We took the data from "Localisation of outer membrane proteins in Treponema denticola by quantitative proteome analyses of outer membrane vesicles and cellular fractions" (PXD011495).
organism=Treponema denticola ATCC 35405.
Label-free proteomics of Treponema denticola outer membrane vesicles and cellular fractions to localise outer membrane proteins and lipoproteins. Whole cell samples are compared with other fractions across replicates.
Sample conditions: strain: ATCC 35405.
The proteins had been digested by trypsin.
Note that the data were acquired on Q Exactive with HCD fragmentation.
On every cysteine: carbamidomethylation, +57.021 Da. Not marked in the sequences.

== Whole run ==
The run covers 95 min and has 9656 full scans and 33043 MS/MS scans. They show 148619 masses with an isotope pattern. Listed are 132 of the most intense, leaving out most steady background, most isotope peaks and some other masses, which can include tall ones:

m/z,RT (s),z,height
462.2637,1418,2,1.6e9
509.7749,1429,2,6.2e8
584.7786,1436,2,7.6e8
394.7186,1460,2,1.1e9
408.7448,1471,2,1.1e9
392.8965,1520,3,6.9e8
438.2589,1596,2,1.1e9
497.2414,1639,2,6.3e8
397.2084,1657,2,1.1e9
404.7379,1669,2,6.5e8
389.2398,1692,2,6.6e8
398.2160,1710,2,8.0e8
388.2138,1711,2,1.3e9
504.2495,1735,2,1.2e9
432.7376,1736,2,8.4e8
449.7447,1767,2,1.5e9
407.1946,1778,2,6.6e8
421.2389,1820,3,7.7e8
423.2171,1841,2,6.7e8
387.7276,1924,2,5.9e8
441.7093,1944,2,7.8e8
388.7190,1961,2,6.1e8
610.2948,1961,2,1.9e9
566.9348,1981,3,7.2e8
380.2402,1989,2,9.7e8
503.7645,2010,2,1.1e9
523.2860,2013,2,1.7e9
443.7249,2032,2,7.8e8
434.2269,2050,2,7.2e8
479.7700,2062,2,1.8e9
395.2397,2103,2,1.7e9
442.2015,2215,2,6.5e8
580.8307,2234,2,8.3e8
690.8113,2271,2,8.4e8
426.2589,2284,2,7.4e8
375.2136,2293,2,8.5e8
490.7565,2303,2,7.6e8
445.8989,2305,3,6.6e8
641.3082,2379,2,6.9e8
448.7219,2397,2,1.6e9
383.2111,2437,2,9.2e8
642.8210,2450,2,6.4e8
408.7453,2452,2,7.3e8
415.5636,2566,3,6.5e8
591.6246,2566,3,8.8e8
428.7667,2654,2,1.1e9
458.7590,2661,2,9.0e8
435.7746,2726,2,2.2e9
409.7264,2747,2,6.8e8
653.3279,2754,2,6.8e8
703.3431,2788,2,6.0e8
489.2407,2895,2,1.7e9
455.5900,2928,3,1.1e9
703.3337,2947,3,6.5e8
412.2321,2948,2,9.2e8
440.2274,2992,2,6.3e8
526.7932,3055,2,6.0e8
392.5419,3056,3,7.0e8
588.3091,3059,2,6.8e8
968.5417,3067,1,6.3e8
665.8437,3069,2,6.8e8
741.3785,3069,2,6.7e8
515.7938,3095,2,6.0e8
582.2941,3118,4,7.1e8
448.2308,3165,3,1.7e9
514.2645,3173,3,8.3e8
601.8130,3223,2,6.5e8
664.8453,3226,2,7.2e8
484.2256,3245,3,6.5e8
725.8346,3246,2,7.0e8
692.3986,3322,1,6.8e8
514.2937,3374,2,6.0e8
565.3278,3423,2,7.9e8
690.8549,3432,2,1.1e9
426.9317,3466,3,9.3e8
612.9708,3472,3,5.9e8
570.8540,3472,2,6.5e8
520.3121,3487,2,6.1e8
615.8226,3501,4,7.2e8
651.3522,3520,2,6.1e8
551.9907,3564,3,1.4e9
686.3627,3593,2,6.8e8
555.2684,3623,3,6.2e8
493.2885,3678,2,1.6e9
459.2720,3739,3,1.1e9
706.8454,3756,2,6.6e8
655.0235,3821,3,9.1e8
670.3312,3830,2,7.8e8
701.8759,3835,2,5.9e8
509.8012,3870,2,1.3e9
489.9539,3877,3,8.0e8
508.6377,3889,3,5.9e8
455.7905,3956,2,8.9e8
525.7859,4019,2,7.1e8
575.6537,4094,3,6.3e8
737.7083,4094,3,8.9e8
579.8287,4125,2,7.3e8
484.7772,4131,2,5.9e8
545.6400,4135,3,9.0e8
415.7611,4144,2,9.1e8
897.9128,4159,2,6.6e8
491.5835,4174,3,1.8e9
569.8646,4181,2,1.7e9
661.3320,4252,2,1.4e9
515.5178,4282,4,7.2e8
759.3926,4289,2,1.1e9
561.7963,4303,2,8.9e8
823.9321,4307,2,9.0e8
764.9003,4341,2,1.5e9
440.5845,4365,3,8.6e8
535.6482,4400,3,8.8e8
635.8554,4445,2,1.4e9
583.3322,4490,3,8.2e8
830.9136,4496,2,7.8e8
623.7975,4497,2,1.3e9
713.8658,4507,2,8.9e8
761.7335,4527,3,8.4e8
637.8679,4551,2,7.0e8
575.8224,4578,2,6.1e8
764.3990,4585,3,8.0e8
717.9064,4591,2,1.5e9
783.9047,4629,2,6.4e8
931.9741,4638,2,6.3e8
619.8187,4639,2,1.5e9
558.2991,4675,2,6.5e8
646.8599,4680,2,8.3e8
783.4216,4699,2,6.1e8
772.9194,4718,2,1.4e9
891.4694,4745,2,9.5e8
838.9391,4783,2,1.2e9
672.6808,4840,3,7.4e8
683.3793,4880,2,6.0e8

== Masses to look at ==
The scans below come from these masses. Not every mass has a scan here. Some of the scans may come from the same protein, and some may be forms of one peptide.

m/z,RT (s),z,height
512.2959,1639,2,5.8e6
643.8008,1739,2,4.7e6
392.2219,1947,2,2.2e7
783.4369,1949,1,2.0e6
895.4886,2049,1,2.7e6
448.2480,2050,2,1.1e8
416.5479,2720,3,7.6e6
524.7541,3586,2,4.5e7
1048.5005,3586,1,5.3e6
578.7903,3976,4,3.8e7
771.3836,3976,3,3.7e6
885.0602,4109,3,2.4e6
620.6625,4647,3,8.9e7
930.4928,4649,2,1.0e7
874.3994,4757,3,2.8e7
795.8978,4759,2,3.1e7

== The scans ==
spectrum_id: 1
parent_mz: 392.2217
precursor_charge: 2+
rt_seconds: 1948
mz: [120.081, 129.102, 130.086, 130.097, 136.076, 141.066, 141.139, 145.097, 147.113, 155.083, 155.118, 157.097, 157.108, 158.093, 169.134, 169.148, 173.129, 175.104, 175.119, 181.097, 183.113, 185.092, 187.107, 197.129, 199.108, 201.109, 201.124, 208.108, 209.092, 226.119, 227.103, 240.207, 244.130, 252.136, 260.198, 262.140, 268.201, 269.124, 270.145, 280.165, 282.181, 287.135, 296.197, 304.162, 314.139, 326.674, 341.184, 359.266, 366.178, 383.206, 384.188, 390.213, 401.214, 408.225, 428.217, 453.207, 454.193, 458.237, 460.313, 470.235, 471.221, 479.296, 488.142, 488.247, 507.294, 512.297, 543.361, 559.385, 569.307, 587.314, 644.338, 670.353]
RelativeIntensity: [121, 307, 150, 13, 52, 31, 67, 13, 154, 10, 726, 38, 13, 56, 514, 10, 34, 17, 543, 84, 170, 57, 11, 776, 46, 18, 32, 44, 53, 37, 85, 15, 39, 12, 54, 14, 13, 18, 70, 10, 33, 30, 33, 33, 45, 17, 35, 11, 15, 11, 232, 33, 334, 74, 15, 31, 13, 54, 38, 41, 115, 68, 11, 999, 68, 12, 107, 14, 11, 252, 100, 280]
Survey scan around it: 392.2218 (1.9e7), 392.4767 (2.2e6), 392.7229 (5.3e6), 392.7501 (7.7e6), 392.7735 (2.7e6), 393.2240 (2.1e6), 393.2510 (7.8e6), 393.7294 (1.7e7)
Plausible peptides:
1) (+26)-LGVSPER | 90%
Identified fragments: 175.119: y1; 304.162: y2; 401.214: y3; 488.247: y4; 587.314: y5; 644.338: y6; 197.129: b2; 296.197: b3; 157.108: y1-H2O; 158.093: y1-NH3; 287.135: y2-NH3; 383.206: y3-H2O; 384.188: y3-NH3; 470.235: y4-H2O; 471.221: y4-NH3; 569.307: y5-H2O; 169.134: a2; 268.201: a3; 129.102: GV-CO internal; 157.097: GV internal; 185.092: SP internal; 187.107: VS internal; 199.108: PE-CO internal; 209.092: PE-H2O internal; 226.119: GVS-H2O internal; 227.103: PE internal; 244.130: GVS internal; 341.184: GVSP internal

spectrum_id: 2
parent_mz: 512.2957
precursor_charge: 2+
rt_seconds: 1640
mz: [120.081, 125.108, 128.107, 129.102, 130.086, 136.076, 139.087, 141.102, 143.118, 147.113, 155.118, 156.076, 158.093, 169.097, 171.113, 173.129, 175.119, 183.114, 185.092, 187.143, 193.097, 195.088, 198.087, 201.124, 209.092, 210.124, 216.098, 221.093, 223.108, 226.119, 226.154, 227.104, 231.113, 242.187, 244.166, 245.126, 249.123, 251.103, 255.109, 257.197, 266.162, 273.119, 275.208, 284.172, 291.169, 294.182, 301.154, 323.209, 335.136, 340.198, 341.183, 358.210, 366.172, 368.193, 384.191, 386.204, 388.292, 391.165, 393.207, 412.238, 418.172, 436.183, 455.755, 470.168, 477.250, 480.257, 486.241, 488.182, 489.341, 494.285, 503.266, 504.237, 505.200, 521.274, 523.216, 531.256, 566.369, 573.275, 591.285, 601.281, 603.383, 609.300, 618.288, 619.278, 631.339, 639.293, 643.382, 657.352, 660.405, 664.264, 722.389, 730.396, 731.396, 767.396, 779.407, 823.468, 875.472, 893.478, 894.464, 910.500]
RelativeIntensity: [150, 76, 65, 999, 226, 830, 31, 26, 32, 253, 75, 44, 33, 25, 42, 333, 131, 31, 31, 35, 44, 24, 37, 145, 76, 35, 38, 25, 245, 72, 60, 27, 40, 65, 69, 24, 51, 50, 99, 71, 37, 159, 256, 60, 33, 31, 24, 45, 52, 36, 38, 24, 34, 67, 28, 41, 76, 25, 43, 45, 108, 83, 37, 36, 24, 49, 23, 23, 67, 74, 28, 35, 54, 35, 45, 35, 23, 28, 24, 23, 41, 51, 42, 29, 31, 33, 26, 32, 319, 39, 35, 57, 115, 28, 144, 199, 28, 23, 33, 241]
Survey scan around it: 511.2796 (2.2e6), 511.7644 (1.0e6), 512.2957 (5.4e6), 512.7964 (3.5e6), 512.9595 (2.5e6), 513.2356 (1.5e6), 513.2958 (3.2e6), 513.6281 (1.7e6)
Plausible peptides:
1) LSYGNTIKK | 99%
Identified fragments: 147.113: y1; 275.208: y2; 388.292: y3; 489.341: y4; 603.383: y5; 660.405: y6; 823.468: y7; 412.238: y7++; 910.500: y8; 455.755: y8++; 201.124: b2; 129.102: y1-H2O; 130.086: y1-NH3; 257.197: y2-H2O; 643.382: y6-NH3; 893.478: y8-NH3; 183.114: b2-H2O; 618.288: b6-H2O; 619.278: b6-NH3; 173.129: a2; 255.109: GNT-H2O internal; 273.119: GNT internal; 335.136: YGN internal; 386.204: GNTI internal; 436.183: YGNT internal; 136.076: Y immonium

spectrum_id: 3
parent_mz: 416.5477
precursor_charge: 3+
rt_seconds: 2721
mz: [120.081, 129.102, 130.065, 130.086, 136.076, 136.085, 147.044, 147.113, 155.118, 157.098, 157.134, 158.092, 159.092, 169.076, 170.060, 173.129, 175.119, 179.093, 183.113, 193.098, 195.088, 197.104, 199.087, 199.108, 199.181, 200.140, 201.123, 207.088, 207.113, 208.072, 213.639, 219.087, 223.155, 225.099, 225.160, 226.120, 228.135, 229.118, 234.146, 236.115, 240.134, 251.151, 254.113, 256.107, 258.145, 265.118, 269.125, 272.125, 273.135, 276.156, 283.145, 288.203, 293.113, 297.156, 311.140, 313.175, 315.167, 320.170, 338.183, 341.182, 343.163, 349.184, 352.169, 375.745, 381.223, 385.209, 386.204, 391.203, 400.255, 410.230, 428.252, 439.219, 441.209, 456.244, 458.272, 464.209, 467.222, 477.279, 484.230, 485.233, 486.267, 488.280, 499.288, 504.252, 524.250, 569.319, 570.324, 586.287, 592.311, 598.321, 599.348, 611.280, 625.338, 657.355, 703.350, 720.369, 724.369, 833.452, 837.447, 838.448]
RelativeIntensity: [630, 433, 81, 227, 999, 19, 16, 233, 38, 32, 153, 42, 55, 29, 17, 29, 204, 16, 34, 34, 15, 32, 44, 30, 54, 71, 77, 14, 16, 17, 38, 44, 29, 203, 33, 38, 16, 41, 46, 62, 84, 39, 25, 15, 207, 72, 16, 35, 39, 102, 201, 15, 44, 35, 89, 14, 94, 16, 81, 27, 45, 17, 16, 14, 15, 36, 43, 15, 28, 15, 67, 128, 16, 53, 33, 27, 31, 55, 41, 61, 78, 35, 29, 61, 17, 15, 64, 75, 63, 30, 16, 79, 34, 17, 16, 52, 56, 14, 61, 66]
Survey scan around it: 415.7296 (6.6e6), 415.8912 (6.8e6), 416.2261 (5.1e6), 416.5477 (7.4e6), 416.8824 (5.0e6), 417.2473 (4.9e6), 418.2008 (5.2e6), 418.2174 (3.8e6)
Plausible peptides:
1) AKDIAYFYEK | 99%
Identified fragments: 147.113: y1; 276.156: y2; 439.219: y3; 586.287: y4; 200.140: b2; 315.167: b3; 428.252: b4; 499.288: b5; 129.102: y1-H2O; 130.086: y1-NH3; 258.145: y2-H2O; 183.113: b2-NH3; 297.156: b3-H2O; 400.255: a4; 201.123: DI-CO internal; 229.118: DI internal; 265.118: YE-CO internal; 283.145: YF-CO internal; 293.113: YE internal; 311.140: YF internal; 120.081: F immonium; 136.076: Y immonium

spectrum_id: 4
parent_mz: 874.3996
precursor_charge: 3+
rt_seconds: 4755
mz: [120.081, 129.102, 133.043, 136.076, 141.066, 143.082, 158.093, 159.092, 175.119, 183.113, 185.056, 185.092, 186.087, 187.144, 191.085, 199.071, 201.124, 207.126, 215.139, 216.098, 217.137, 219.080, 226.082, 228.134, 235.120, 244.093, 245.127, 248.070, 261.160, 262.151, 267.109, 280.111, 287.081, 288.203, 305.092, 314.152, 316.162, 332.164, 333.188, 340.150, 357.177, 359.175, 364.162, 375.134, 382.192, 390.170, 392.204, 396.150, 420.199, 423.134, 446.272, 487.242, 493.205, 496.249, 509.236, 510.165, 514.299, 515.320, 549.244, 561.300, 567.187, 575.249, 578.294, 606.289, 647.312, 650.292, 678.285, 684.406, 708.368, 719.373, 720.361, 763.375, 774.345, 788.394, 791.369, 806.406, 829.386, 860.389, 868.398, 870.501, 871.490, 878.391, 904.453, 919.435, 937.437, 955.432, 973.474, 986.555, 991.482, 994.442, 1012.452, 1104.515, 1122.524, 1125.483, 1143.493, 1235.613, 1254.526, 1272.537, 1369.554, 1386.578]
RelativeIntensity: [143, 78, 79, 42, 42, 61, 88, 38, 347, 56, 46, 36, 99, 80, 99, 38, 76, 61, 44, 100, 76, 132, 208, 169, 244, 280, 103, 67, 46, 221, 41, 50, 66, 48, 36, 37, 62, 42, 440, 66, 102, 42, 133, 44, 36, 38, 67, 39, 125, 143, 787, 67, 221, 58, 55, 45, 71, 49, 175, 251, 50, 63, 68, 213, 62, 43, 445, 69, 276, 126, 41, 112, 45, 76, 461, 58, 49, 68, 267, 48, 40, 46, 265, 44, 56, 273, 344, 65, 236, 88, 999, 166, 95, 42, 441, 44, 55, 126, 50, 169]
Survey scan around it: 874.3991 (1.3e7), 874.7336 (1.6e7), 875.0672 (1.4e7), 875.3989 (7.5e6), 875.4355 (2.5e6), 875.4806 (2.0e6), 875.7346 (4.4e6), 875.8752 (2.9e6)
Plausible peptides:
1) ANPHEEIISMLNEMGSCFDIASR | 99%
Identified fragments: 175.119: y1; 262.151: y2; 333.188: y3; 446.272: y4; 561.300: y5; 708.368: y6; 868.398: y7; 955.432: y8; 1012.452: y9; 1143.493: y10; 1272.537: y11; 1386.578: y12; 186.087: b2; 420.199: b4; 549.244: b5; 678.285: b6; 791.369: b7; 904.453: b8; 991.482: b9; 496.249: b9++; 1122.524: b10; 1235.613: b11; 245.127: y2-NH3; 316.162: y3-NH3; 994.442: y9-H2O; 1125.483: y10-H2O; 1254.526: y11-H2O; 1369.554: y12-NH3; 774.345: b7-NH3; 973.474: b9-H2O; 487.242: b9-H2O++; 1104.515: b10-H2O; 158.093: a2; 392.204: a4; 650.292: a6; 763.375: a7; 183.113: IS-H2O internal; 191.085: SM-CO internal; 201.124: IS internal; 207.126: PH-CO internal; 216.098: NE-CO internal; 219.080: SM internal; 226.082: NE-H2O internal; 228.134: LN internal; 235.120: PH internal; 244.093: NE internal; 248.070: SC internal; 267.109: HE internal; 287.081: GSC-H2O internal; 305.092: GSC internal; 314.152: ISM-H2O internal; 332.164: ISM internal; 357.177: LNE internal; 359.175: MLN internal; 364.162: PHE internal; 375.134: NEM internal; 396.150: HEE internal; 423.134: CFD internal; 493.205: PHEE internal; 509.236: HEEI internal; 510.165: SCFD internal; 606.289: PHEEI internal; 719.373: PHEEII internal; 120.081: F immonium; 133.043: C(cam) immonium

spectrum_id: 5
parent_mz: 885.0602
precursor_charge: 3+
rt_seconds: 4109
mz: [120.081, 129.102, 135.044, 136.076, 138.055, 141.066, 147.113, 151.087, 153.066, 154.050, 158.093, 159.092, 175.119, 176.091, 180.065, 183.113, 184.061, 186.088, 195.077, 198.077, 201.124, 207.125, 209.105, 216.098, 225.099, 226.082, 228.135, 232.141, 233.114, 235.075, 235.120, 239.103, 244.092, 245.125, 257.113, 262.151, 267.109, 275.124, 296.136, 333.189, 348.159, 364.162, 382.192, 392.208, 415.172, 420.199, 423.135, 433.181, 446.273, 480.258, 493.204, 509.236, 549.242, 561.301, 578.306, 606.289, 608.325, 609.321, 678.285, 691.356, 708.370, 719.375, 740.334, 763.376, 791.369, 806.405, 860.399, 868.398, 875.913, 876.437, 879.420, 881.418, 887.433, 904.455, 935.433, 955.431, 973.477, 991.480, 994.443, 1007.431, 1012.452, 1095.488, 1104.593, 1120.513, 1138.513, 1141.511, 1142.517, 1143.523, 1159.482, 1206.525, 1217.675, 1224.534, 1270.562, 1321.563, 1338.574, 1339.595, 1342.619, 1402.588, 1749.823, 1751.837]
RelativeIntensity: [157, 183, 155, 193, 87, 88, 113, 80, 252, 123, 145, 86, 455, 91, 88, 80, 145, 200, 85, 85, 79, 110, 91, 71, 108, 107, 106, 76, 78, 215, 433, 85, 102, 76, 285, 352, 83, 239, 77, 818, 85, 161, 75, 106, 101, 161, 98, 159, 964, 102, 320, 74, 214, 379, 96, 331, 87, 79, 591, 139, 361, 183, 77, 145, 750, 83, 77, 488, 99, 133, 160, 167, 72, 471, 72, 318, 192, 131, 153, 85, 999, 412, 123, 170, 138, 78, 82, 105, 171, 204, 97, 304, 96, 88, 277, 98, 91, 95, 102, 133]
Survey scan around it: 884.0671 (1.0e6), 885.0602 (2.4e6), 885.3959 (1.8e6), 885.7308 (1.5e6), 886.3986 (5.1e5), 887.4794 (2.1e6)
Against scan 4, this peptide measures about 31.98 Da heavier. Shared peaks include scan 4's y2, y3, y4, y5, y6, y7, y8 and y9.
Plausible peptides:
1) ANPHEEIISM(ox)LNEM(ox)GSCFDIASR | 99%
Identified fragments: 175.119: y1; 262.151: y2; 333.189: y3; 446.273: y4; 561.301: y5; 708.370: y6; 868.398: y7; 955.431: y8; 1012.452: y9; 1159.482: y10; 186.088: b2; 420.199: b4; 549.242: b5; 275.124: b5++; 678.285: b6; 791.369: b7; 904.455: b8; 991.480: b9; 1138.513: b10; 245.125: y2-NH3; 994.443: y9-H2O; 1095.488: y10-CH4SO; 1224.534: y11-CH4SO; 1338.574: y12-CH4SO; 887.433: b8-NH3; 973.477: b9-H2O; 1120.513: b10-H2O; 158.093: a2; 392.208: a4; 763.376: a7; 183.113: IS-H2O internal; 201.124: IS internal; 207.125: PH-CO internal; 216.098: NE-CO internal; 226.082: NE-H2O internal; 228.135: LN internal; 235.075: SM(ox) internal; 235.120: PH internal; 244.092: NE internal; 267.109: HE internal; 348.159: ISM(ox) internal; 364.162: PHE internal; 423.135: CFD internal; 493.204: PHEE internal; 509.236: HEEI internal; 606.289: PHEEI internal; 719.375: PHEEII internal; 120.081: F immonium

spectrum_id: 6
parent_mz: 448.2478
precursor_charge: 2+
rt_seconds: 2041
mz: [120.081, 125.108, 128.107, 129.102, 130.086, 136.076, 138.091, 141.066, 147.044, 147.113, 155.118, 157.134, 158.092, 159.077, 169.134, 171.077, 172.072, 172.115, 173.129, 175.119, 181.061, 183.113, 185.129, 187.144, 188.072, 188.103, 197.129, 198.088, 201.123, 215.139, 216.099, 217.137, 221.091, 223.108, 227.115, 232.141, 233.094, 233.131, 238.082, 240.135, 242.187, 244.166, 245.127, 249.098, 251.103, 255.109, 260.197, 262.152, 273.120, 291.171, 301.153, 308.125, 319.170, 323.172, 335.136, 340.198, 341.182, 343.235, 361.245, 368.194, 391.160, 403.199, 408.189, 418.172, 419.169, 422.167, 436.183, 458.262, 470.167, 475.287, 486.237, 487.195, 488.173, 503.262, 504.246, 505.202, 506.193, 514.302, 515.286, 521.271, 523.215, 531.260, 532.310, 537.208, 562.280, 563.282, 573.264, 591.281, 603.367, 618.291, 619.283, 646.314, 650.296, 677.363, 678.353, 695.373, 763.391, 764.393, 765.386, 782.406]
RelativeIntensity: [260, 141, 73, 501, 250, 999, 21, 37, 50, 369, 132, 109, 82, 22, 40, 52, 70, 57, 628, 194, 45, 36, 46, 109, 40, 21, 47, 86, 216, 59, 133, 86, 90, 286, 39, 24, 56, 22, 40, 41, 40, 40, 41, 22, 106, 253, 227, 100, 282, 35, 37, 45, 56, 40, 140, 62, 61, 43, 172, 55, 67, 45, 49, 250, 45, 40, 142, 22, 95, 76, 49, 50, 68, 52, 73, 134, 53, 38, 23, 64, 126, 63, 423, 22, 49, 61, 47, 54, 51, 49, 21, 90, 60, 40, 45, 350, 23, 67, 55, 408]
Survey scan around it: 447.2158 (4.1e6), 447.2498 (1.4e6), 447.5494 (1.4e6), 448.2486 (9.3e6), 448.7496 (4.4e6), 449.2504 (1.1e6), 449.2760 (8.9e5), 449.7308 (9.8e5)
Compared with scan 2, the neutral mass is about 128.10 Da lighter. Recurring here: scan 2's b2 and y1. Shifted by that mass: scan 2's y3 to 260.197 (y2 here), y4 to 361.245 (y3 here), y5 to 475.287 (y4 here), y6 to 532.310 (y5 here), y7 to 695.373 (y6 here).
Plausible peptides:
1) LSYGNTIK | 99%
Identified fragments: 147.113: y1; 260.197: y2; 361.245: y3; 475.287: y4; 532.310: y5; 695.373: y6; 782.406: y7; 201.123: b2; 129.102: y1-H2O; 130.086: y1-NH3; 242.187: y2-H2O; 343.235: y3-H2O; 458.262: y4-NH3; 514.302: y5-H2O; 515.286: y5-NH3; 677.363: y6-H2O; 678.353: y6-NH3; 764.393: y7-H2O; 765.386: y7-NH3; 183.113: b2-H2O; 403.199: b4-H2O; 618.291: b6-H2O; 173.129: a2; 172.072: GN internal; 187.144: TI-CO internal; 188.103: NT-CO internal; 197.129: TI-H2O internal; 198.088: NT-H2O internal; 215.139: TI internal; 216.099: NT internal; 221.091: YG internal; 223.108: SY-CO internal; 233.094: SY-H2O internal; 251.103: SY internal; 255.109: GNT-H2O internal; 273.120: GNT internal; 308.125: SYG internal; 335.136: YGN internal; 422.167: SYGN internal; 436.183: YGNT internal; 136.076: Y immonium

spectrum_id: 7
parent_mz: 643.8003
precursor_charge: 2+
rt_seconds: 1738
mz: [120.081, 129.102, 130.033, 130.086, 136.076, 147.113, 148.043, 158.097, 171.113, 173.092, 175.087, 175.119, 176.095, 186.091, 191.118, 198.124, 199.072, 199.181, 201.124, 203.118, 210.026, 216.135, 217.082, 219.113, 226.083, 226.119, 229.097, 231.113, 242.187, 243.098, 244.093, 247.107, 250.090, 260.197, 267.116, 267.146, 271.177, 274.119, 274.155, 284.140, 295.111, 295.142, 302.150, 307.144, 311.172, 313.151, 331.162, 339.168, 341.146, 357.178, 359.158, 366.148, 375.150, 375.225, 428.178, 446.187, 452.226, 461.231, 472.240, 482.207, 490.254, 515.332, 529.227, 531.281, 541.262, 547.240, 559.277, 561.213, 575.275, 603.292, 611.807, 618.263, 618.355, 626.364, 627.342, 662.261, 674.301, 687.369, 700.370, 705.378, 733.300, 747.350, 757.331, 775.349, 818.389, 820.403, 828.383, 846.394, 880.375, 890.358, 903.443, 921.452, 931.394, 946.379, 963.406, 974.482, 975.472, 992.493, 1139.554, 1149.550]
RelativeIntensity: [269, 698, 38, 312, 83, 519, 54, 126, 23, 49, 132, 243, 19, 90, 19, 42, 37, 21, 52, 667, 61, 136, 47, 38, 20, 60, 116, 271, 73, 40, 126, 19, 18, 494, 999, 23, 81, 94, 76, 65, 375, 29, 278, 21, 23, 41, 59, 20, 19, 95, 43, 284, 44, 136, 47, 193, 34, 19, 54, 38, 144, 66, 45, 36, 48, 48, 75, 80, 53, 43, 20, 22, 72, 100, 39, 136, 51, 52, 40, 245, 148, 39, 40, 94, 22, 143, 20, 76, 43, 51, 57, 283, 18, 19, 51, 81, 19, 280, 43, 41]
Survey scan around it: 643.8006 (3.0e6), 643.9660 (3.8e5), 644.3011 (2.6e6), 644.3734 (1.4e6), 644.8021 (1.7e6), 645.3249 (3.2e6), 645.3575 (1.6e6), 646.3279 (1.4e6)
Plausible peptides:
1) M(ox)FATDSKDDLK | 99%
Identified fragments: 147.113: y1; 260.197: y2; 375.225: y3; 490.254: y4; 705.378: y6; 820.403: y7; 921.452: y8; 461.231: y8++; 992.493: y9; 1139.554: y10; 295.111: b2; 366.148: b3; 129.102: y1-H2O; 130.086: y1-NH3; 242.187: y2-H2O; 472.240: y4-H2O; 687.369: y6-H2O; 903.443: y8-H2O; 452.226: y8-H2O++; 974.482: y9-H2O; 975.472: y9-NH3; 231.113: b2-CH4SO; 302.150: b3-CH4SO; 963.406: b9-CH4SO; 267.116: a2; 611.807: precursor-CH4SO++; 173.092: AT internal; 191.118: FA-CO internal; 198.124: SK-H2O internal; 199.072: TD-H2O internal; 216.135: SK internal; 217.082: TD internal; 219.113: FA internal; 313.151: DSK-H2O internal; 331.162: DSK internal; 359.158: KDD internal; 375.150: ATDS internal; 446.187: DSKD internal; 120.081: F immonium

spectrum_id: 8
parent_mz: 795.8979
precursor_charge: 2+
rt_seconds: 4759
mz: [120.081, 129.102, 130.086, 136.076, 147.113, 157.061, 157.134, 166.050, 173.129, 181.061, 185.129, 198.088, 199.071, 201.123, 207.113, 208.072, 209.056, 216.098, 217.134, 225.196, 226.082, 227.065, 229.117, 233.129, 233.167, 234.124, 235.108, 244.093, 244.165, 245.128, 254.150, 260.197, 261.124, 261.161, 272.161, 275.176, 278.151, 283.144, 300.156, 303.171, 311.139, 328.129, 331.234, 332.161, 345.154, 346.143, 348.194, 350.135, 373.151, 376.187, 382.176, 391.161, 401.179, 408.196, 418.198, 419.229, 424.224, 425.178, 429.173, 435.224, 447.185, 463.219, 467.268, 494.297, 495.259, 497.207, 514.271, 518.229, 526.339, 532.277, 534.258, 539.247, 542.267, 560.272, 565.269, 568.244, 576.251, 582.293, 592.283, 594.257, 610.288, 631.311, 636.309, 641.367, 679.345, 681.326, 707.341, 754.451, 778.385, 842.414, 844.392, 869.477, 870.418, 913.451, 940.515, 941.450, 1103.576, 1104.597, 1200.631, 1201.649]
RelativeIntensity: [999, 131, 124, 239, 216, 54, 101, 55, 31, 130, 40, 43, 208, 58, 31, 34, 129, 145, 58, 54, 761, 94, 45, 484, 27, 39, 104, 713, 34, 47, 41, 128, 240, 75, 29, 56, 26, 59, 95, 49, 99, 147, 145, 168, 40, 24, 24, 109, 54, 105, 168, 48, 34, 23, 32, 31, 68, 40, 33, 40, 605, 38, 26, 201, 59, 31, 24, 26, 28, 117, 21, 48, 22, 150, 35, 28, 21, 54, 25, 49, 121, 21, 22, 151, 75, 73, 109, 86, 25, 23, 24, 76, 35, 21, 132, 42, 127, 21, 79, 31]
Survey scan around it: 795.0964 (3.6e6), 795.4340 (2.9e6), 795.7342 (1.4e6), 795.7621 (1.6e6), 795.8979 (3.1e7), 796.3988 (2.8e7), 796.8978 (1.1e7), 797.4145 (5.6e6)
Plausible peptides:
1) ENFPYADIFYAIK | 99%
Identified fragments: 147.113: y1; 260.197: y2; 331.234: y3; 494.297: y4; 641.367: y5; 754.451: y6; 869.477: y7; 940.515: y8; 1103.576: y9; 1200.631: y10; 244.093: b2; 391.161: b3; 129.102: y1-H2O; 130.086: y1-NH3; 226.082: b2-H2O; 227.065: b2-NH3; 373.151: b3-H2O; 216.098: a2; 157.134: AI-CO internal; 185.129: AI internal; 201.123: DI-CO internal; 207.113: YA-CO internal; 217.134: FP-CO internal; 229.117: DI internal; 233.129: PY-CO internal; 233.167: IF-CO internal; 235.108: YA internal; 245.128: FP internal; 261.124: PY internal; 261.161: IF internal; 283.144: FY-CO internal; 300.156: ADI internal; 311.139: FY internal; 332.161: PYA internal; 348.194: YAI internal; 350.135: YAD internal; 376.187: DIF internal; 382.176: FYA internal; 424.224: IFY internal; 447.185: PYAD internal; 463.219: YADI internal; 495.259: IFYA internal; 539.247: DIFY internal; 560.272: PYADI internal; 707.341: PYADIF internal; 120.081: F immonium; 136.076: Y immonium

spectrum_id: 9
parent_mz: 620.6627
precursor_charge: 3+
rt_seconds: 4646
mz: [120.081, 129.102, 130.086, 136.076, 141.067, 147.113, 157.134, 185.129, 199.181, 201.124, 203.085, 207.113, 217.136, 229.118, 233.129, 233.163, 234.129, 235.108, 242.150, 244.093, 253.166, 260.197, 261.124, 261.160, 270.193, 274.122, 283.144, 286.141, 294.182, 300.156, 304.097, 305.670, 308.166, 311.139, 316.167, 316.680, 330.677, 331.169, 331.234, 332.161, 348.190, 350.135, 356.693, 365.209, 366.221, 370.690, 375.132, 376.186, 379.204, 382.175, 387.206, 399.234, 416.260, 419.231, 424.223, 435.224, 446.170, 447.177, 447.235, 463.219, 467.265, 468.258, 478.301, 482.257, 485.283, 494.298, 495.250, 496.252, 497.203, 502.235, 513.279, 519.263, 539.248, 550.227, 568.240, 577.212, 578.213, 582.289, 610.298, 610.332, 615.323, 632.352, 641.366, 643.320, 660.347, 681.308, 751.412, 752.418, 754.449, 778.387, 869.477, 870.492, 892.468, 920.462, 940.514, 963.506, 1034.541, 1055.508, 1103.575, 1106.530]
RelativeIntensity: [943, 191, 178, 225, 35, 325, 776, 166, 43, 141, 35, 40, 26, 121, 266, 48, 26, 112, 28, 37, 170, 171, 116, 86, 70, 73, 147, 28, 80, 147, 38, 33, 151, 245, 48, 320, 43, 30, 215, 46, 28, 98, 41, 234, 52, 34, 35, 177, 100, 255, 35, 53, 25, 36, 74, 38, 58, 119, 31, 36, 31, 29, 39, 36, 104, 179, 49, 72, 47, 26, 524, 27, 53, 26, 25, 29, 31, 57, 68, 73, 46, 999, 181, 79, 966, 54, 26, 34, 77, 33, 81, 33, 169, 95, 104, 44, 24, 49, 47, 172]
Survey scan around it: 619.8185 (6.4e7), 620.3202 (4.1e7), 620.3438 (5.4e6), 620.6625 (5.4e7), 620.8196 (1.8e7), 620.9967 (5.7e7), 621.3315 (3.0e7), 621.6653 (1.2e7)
Compared with scan 8, the neutral mass is about 269.19 Da heavier. Recurring here: that scan's y2, y3, y4, y5, y6, y7, y8 and y9. Shifted by that mass: scan 8's b2 to 513.279 (b4 here), b3 to 660.347 (b5 here).
Plausible peptides:
1) LRENFPYADIFYAIK | 99%
Identified fragments: 147.113: y1; 260.197: y2; 331.234: y3; 494.298: y4; 641.366: y5; 754.449: y6; 869.477: y7; 940.514: y8; 1103.575: y9; 270.193: b2; 399.234: b3; 513.279: b4; 660.347: b5; 330.677: b5++; 379.204: b6++; 920.462: b7; 496.252: b8++; 1106.530: b9; 129.102: y1-H2O; 130.086: y1-NH3; 253.166: b2-NH3; 643.320: b5-NH3; 370.690: b6-NH3++; 485.283: a4; 632.352: a5; 892.468: a7; 157.134: AI-CO internal; 185.129: AI internal; 201.124: DI-CO internal; 207.113: YA-CO internal; 229.118: DI internal; 233.129: PY-CO internal; 233.163: IF-CO internal; 235.108: YA internal; 244.093: EN internal; 261.124: PY internal; 261.160: IF internal; 283.144: FY-CO internal; 300.156: ADI internal; 311.139: FY internal; 332.161: PYA internal; 348.190: YAI internal; 350.135: YAD internal; 376.186: DIF internal; 382.175: FYA internal; 424.223: IFY internal; 463.219: YADI internal; 539.248: DIFY internal; 120.081: F immonium; 136.076: Y immonium

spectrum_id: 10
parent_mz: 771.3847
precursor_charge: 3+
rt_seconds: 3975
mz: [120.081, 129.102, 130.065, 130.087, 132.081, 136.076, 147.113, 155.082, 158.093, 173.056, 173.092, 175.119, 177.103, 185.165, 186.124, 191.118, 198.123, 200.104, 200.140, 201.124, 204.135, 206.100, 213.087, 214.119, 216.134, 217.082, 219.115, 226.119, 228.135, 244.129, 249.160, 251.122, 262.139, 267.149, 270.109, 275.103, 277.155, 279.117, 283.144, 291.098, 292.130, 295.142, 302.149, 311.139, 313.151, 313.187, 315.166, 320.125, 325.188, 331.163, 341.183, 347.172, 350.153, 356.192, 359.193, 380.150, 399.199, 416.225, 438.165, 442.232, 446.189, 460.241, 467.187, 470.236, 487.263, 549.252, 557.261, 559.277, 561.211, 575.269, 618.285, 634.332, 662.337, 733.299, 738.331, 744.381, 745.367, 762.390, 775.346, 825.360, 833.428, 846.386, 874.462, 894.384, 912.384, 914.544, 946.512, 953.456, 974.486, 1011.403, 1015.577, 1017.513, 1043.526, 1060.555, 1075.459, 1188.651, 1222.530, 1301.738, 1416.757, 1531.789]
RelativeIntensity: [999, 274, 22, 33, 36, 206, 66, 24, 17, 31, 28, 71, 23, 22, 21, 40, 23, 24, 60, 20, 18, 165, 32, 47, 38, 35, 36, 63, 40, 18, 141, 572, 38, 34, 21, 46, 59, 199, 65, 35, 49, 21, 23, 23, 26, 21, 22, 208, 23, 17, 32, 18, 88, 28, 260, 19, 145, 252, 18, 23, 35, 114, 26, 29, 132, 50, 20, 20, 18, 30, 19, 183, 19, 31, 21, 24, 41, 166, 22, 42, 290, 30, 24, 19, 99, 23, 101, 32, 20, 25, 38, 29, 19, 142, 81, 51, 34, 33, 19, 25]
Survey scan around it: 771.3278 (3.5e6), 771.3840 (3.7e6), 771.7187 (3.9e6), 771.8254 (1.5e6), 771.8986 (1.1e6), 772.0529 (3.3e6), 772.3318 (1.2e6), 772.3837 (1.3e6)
Plausible peptides:
1) MFATDSKDDLKNIAQFAPGSR | 99%
Identified fragments: 175.119: y1; 416.225: y4; 487.263: y5; 634.332: y6; 762.390: y7; 833.428: y8; 946.512: y9; 1060.555: y10; 1188.651: y11; 1301.738: y12; 1416.757: y13; 1531.789: y14; 1017.513: y19++; 279.117: b2; 350.153: b3; 1011.403: b9; 158.093: y1-NH3; 302.149: y3-NH3; 399.199: y4-NH3; 200.104: y4-NH3++; 470.236: y5-NH3; 744.381: y7-H2O; 745.367: y7-NH3; 1043.526: y10-NH3; 618.285: b11-NH3++; 251.122: a2; 155.082: PG internal; 173.092: AT internal; 191.118: FA-CO internal; 198.123: SK-H2O internal; 200.140: NI-CO internal; 216.134: SK internal; 217.082: TD internal; 219.115: FA internal; 226.119: APG internal; 228.135: NI internal; 244.129: KD internal; 313.151: APGS internal; 313.187: IAQ internal; 331.163: DSK internal; 347.172: AQF internal; 446.189: DSKD internal; 120.081: F immonium
Another precursor seems to contribute: DGFFYSSYDTPDK [z=2] - 147.113: y1; 173.056: b2; 262.139: y2; 320.125: b3; 359.193: y3; 460.241: y4; 575.269: y5; 738.331: y6; 825.360: y7; 1075.459: y9; 1222.530: y10

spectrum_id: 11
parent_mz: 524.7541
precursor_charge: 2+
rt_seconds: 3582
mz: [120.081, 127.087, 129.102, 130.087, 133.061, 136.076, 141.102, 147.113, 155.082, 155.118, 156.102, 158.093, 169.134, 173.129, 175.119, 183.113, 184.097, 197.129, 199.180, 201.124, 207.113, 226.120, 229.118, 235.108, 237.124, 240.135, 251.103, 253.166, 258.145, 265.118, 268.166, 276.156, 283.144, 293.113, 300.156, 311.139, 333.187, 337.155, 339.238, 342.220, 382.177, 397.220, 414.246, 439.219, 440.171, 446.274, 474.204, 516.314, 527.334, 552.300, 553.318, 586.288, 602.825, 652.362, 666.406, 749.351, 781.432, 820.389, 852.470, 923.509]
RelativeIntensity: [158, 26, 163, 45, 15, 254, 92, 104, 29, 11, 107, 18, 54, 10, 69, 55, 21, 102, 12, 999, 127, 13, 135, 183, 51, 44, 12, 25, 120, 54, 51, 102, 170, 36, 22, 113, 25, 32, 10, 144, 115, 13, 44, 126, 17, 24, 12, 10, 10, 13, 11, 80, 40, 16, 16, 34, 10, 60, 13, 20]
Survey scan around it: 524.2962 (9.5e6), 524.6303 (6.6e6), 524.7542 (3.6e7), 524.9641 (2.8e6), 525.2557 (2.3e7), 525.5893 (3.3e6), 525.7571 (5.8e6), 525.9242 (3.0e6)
Relative to scan 3, the neutral mass is about 199.13 Da lighter. Shared peaks include that scan's y1, y2, y3 and y4. Moved by the same mass: scan 3's b4 to 229.118 (b2 here), b5 to 300.156 (b3 here).
Plausible peptides:
1) DIAYFYEK | 99%
Identified fragments: 147.113: y1; 276.156: y2; 439.219: y3; 586.288: y4; 749.351: y5; 820.389: y6; 229.118: b2; 300.156: b3; 129.102: y1-H2O; 130.087: y1-NH3; 258.145: y2-H2O; 201.124: a2; 207.113: AY-CO internal; 235.108: AY internal; 265.118: YE-CO internal; 283.144: YF-CO internal; 293.113: YE internal; 311.139: YF internal; 382.177: AYF internal; 474.204: YFY internal; 120.081: F immonium; 136.076: Y immonium

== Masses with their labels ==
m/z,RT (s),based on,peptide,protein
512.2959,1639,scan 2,LSYGNTIKK,ornithine decarboxylase (Q73NP3)
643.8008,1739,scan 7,M(ox)FATDSKDDLK,ornithine decarboxylase (Q73NP3)
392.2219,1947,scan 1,(+26)-LGVSPER,ornithine decarboxylase (Q73NP3)
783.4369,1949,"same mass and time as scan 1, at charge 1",(+26)-LGVSPER,ornithine decarboxylase (Q73NP3)
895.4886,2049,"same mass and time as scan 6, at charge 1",LSYGNTIK,ornithine decarboxylase (Q73NP3)
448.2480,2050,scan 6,LSYGNTIK,ornithine decarboxylase (Q73NP3)
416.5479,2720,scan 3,AKDIAYFYEK,ornithine decarboxylase (Q73NP3)
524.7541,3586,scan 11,DIAYFYEK,ornithine decarboxylase (Q73NP3)
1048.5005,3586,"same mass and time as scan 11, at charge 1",DIAYFYEK,ornithine decarboxylase (Q73NP3)
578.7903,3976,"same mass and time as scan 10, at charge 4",MFATDSKDDLKNIAQFAPGSR,ornithine decarboxylase (Q73NP3)
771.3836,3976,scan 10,MFATDSKDDLKNIAQFAPGSR,ornithine decarboxylase (Q73NP3)
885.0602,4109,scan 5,ANPHEEIISM(ox)LNEM(ox)GSCFDIASR,ornithine decarboxylase (Q73NP3)
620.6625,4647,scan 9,LRENFPYADIFYAIK,ornithine decarboxylase (Q73NP3)
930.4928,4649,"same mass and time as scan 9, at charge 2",LRENFPYADIFYAIK,ornithine decarboxylase (Q73NP3)
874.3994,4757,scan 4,ANPHEEIISMLNEMGSCFDIASR,ornithine decarboxylase (Q73NP3)
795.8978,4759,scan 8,ENFPYADIFYAIK,ornithine decarboxylase (Q73NP3)

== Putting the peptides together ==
- Scans 1, 2, 3, 4, 5, 6, 7, 8, 9, 10 and 11: 10 peptides of ornithine decarboxylase (TDE_1109, Q73NP3). These scans cover residues 41-78, 87-112 and 116-136 of its 389 residues.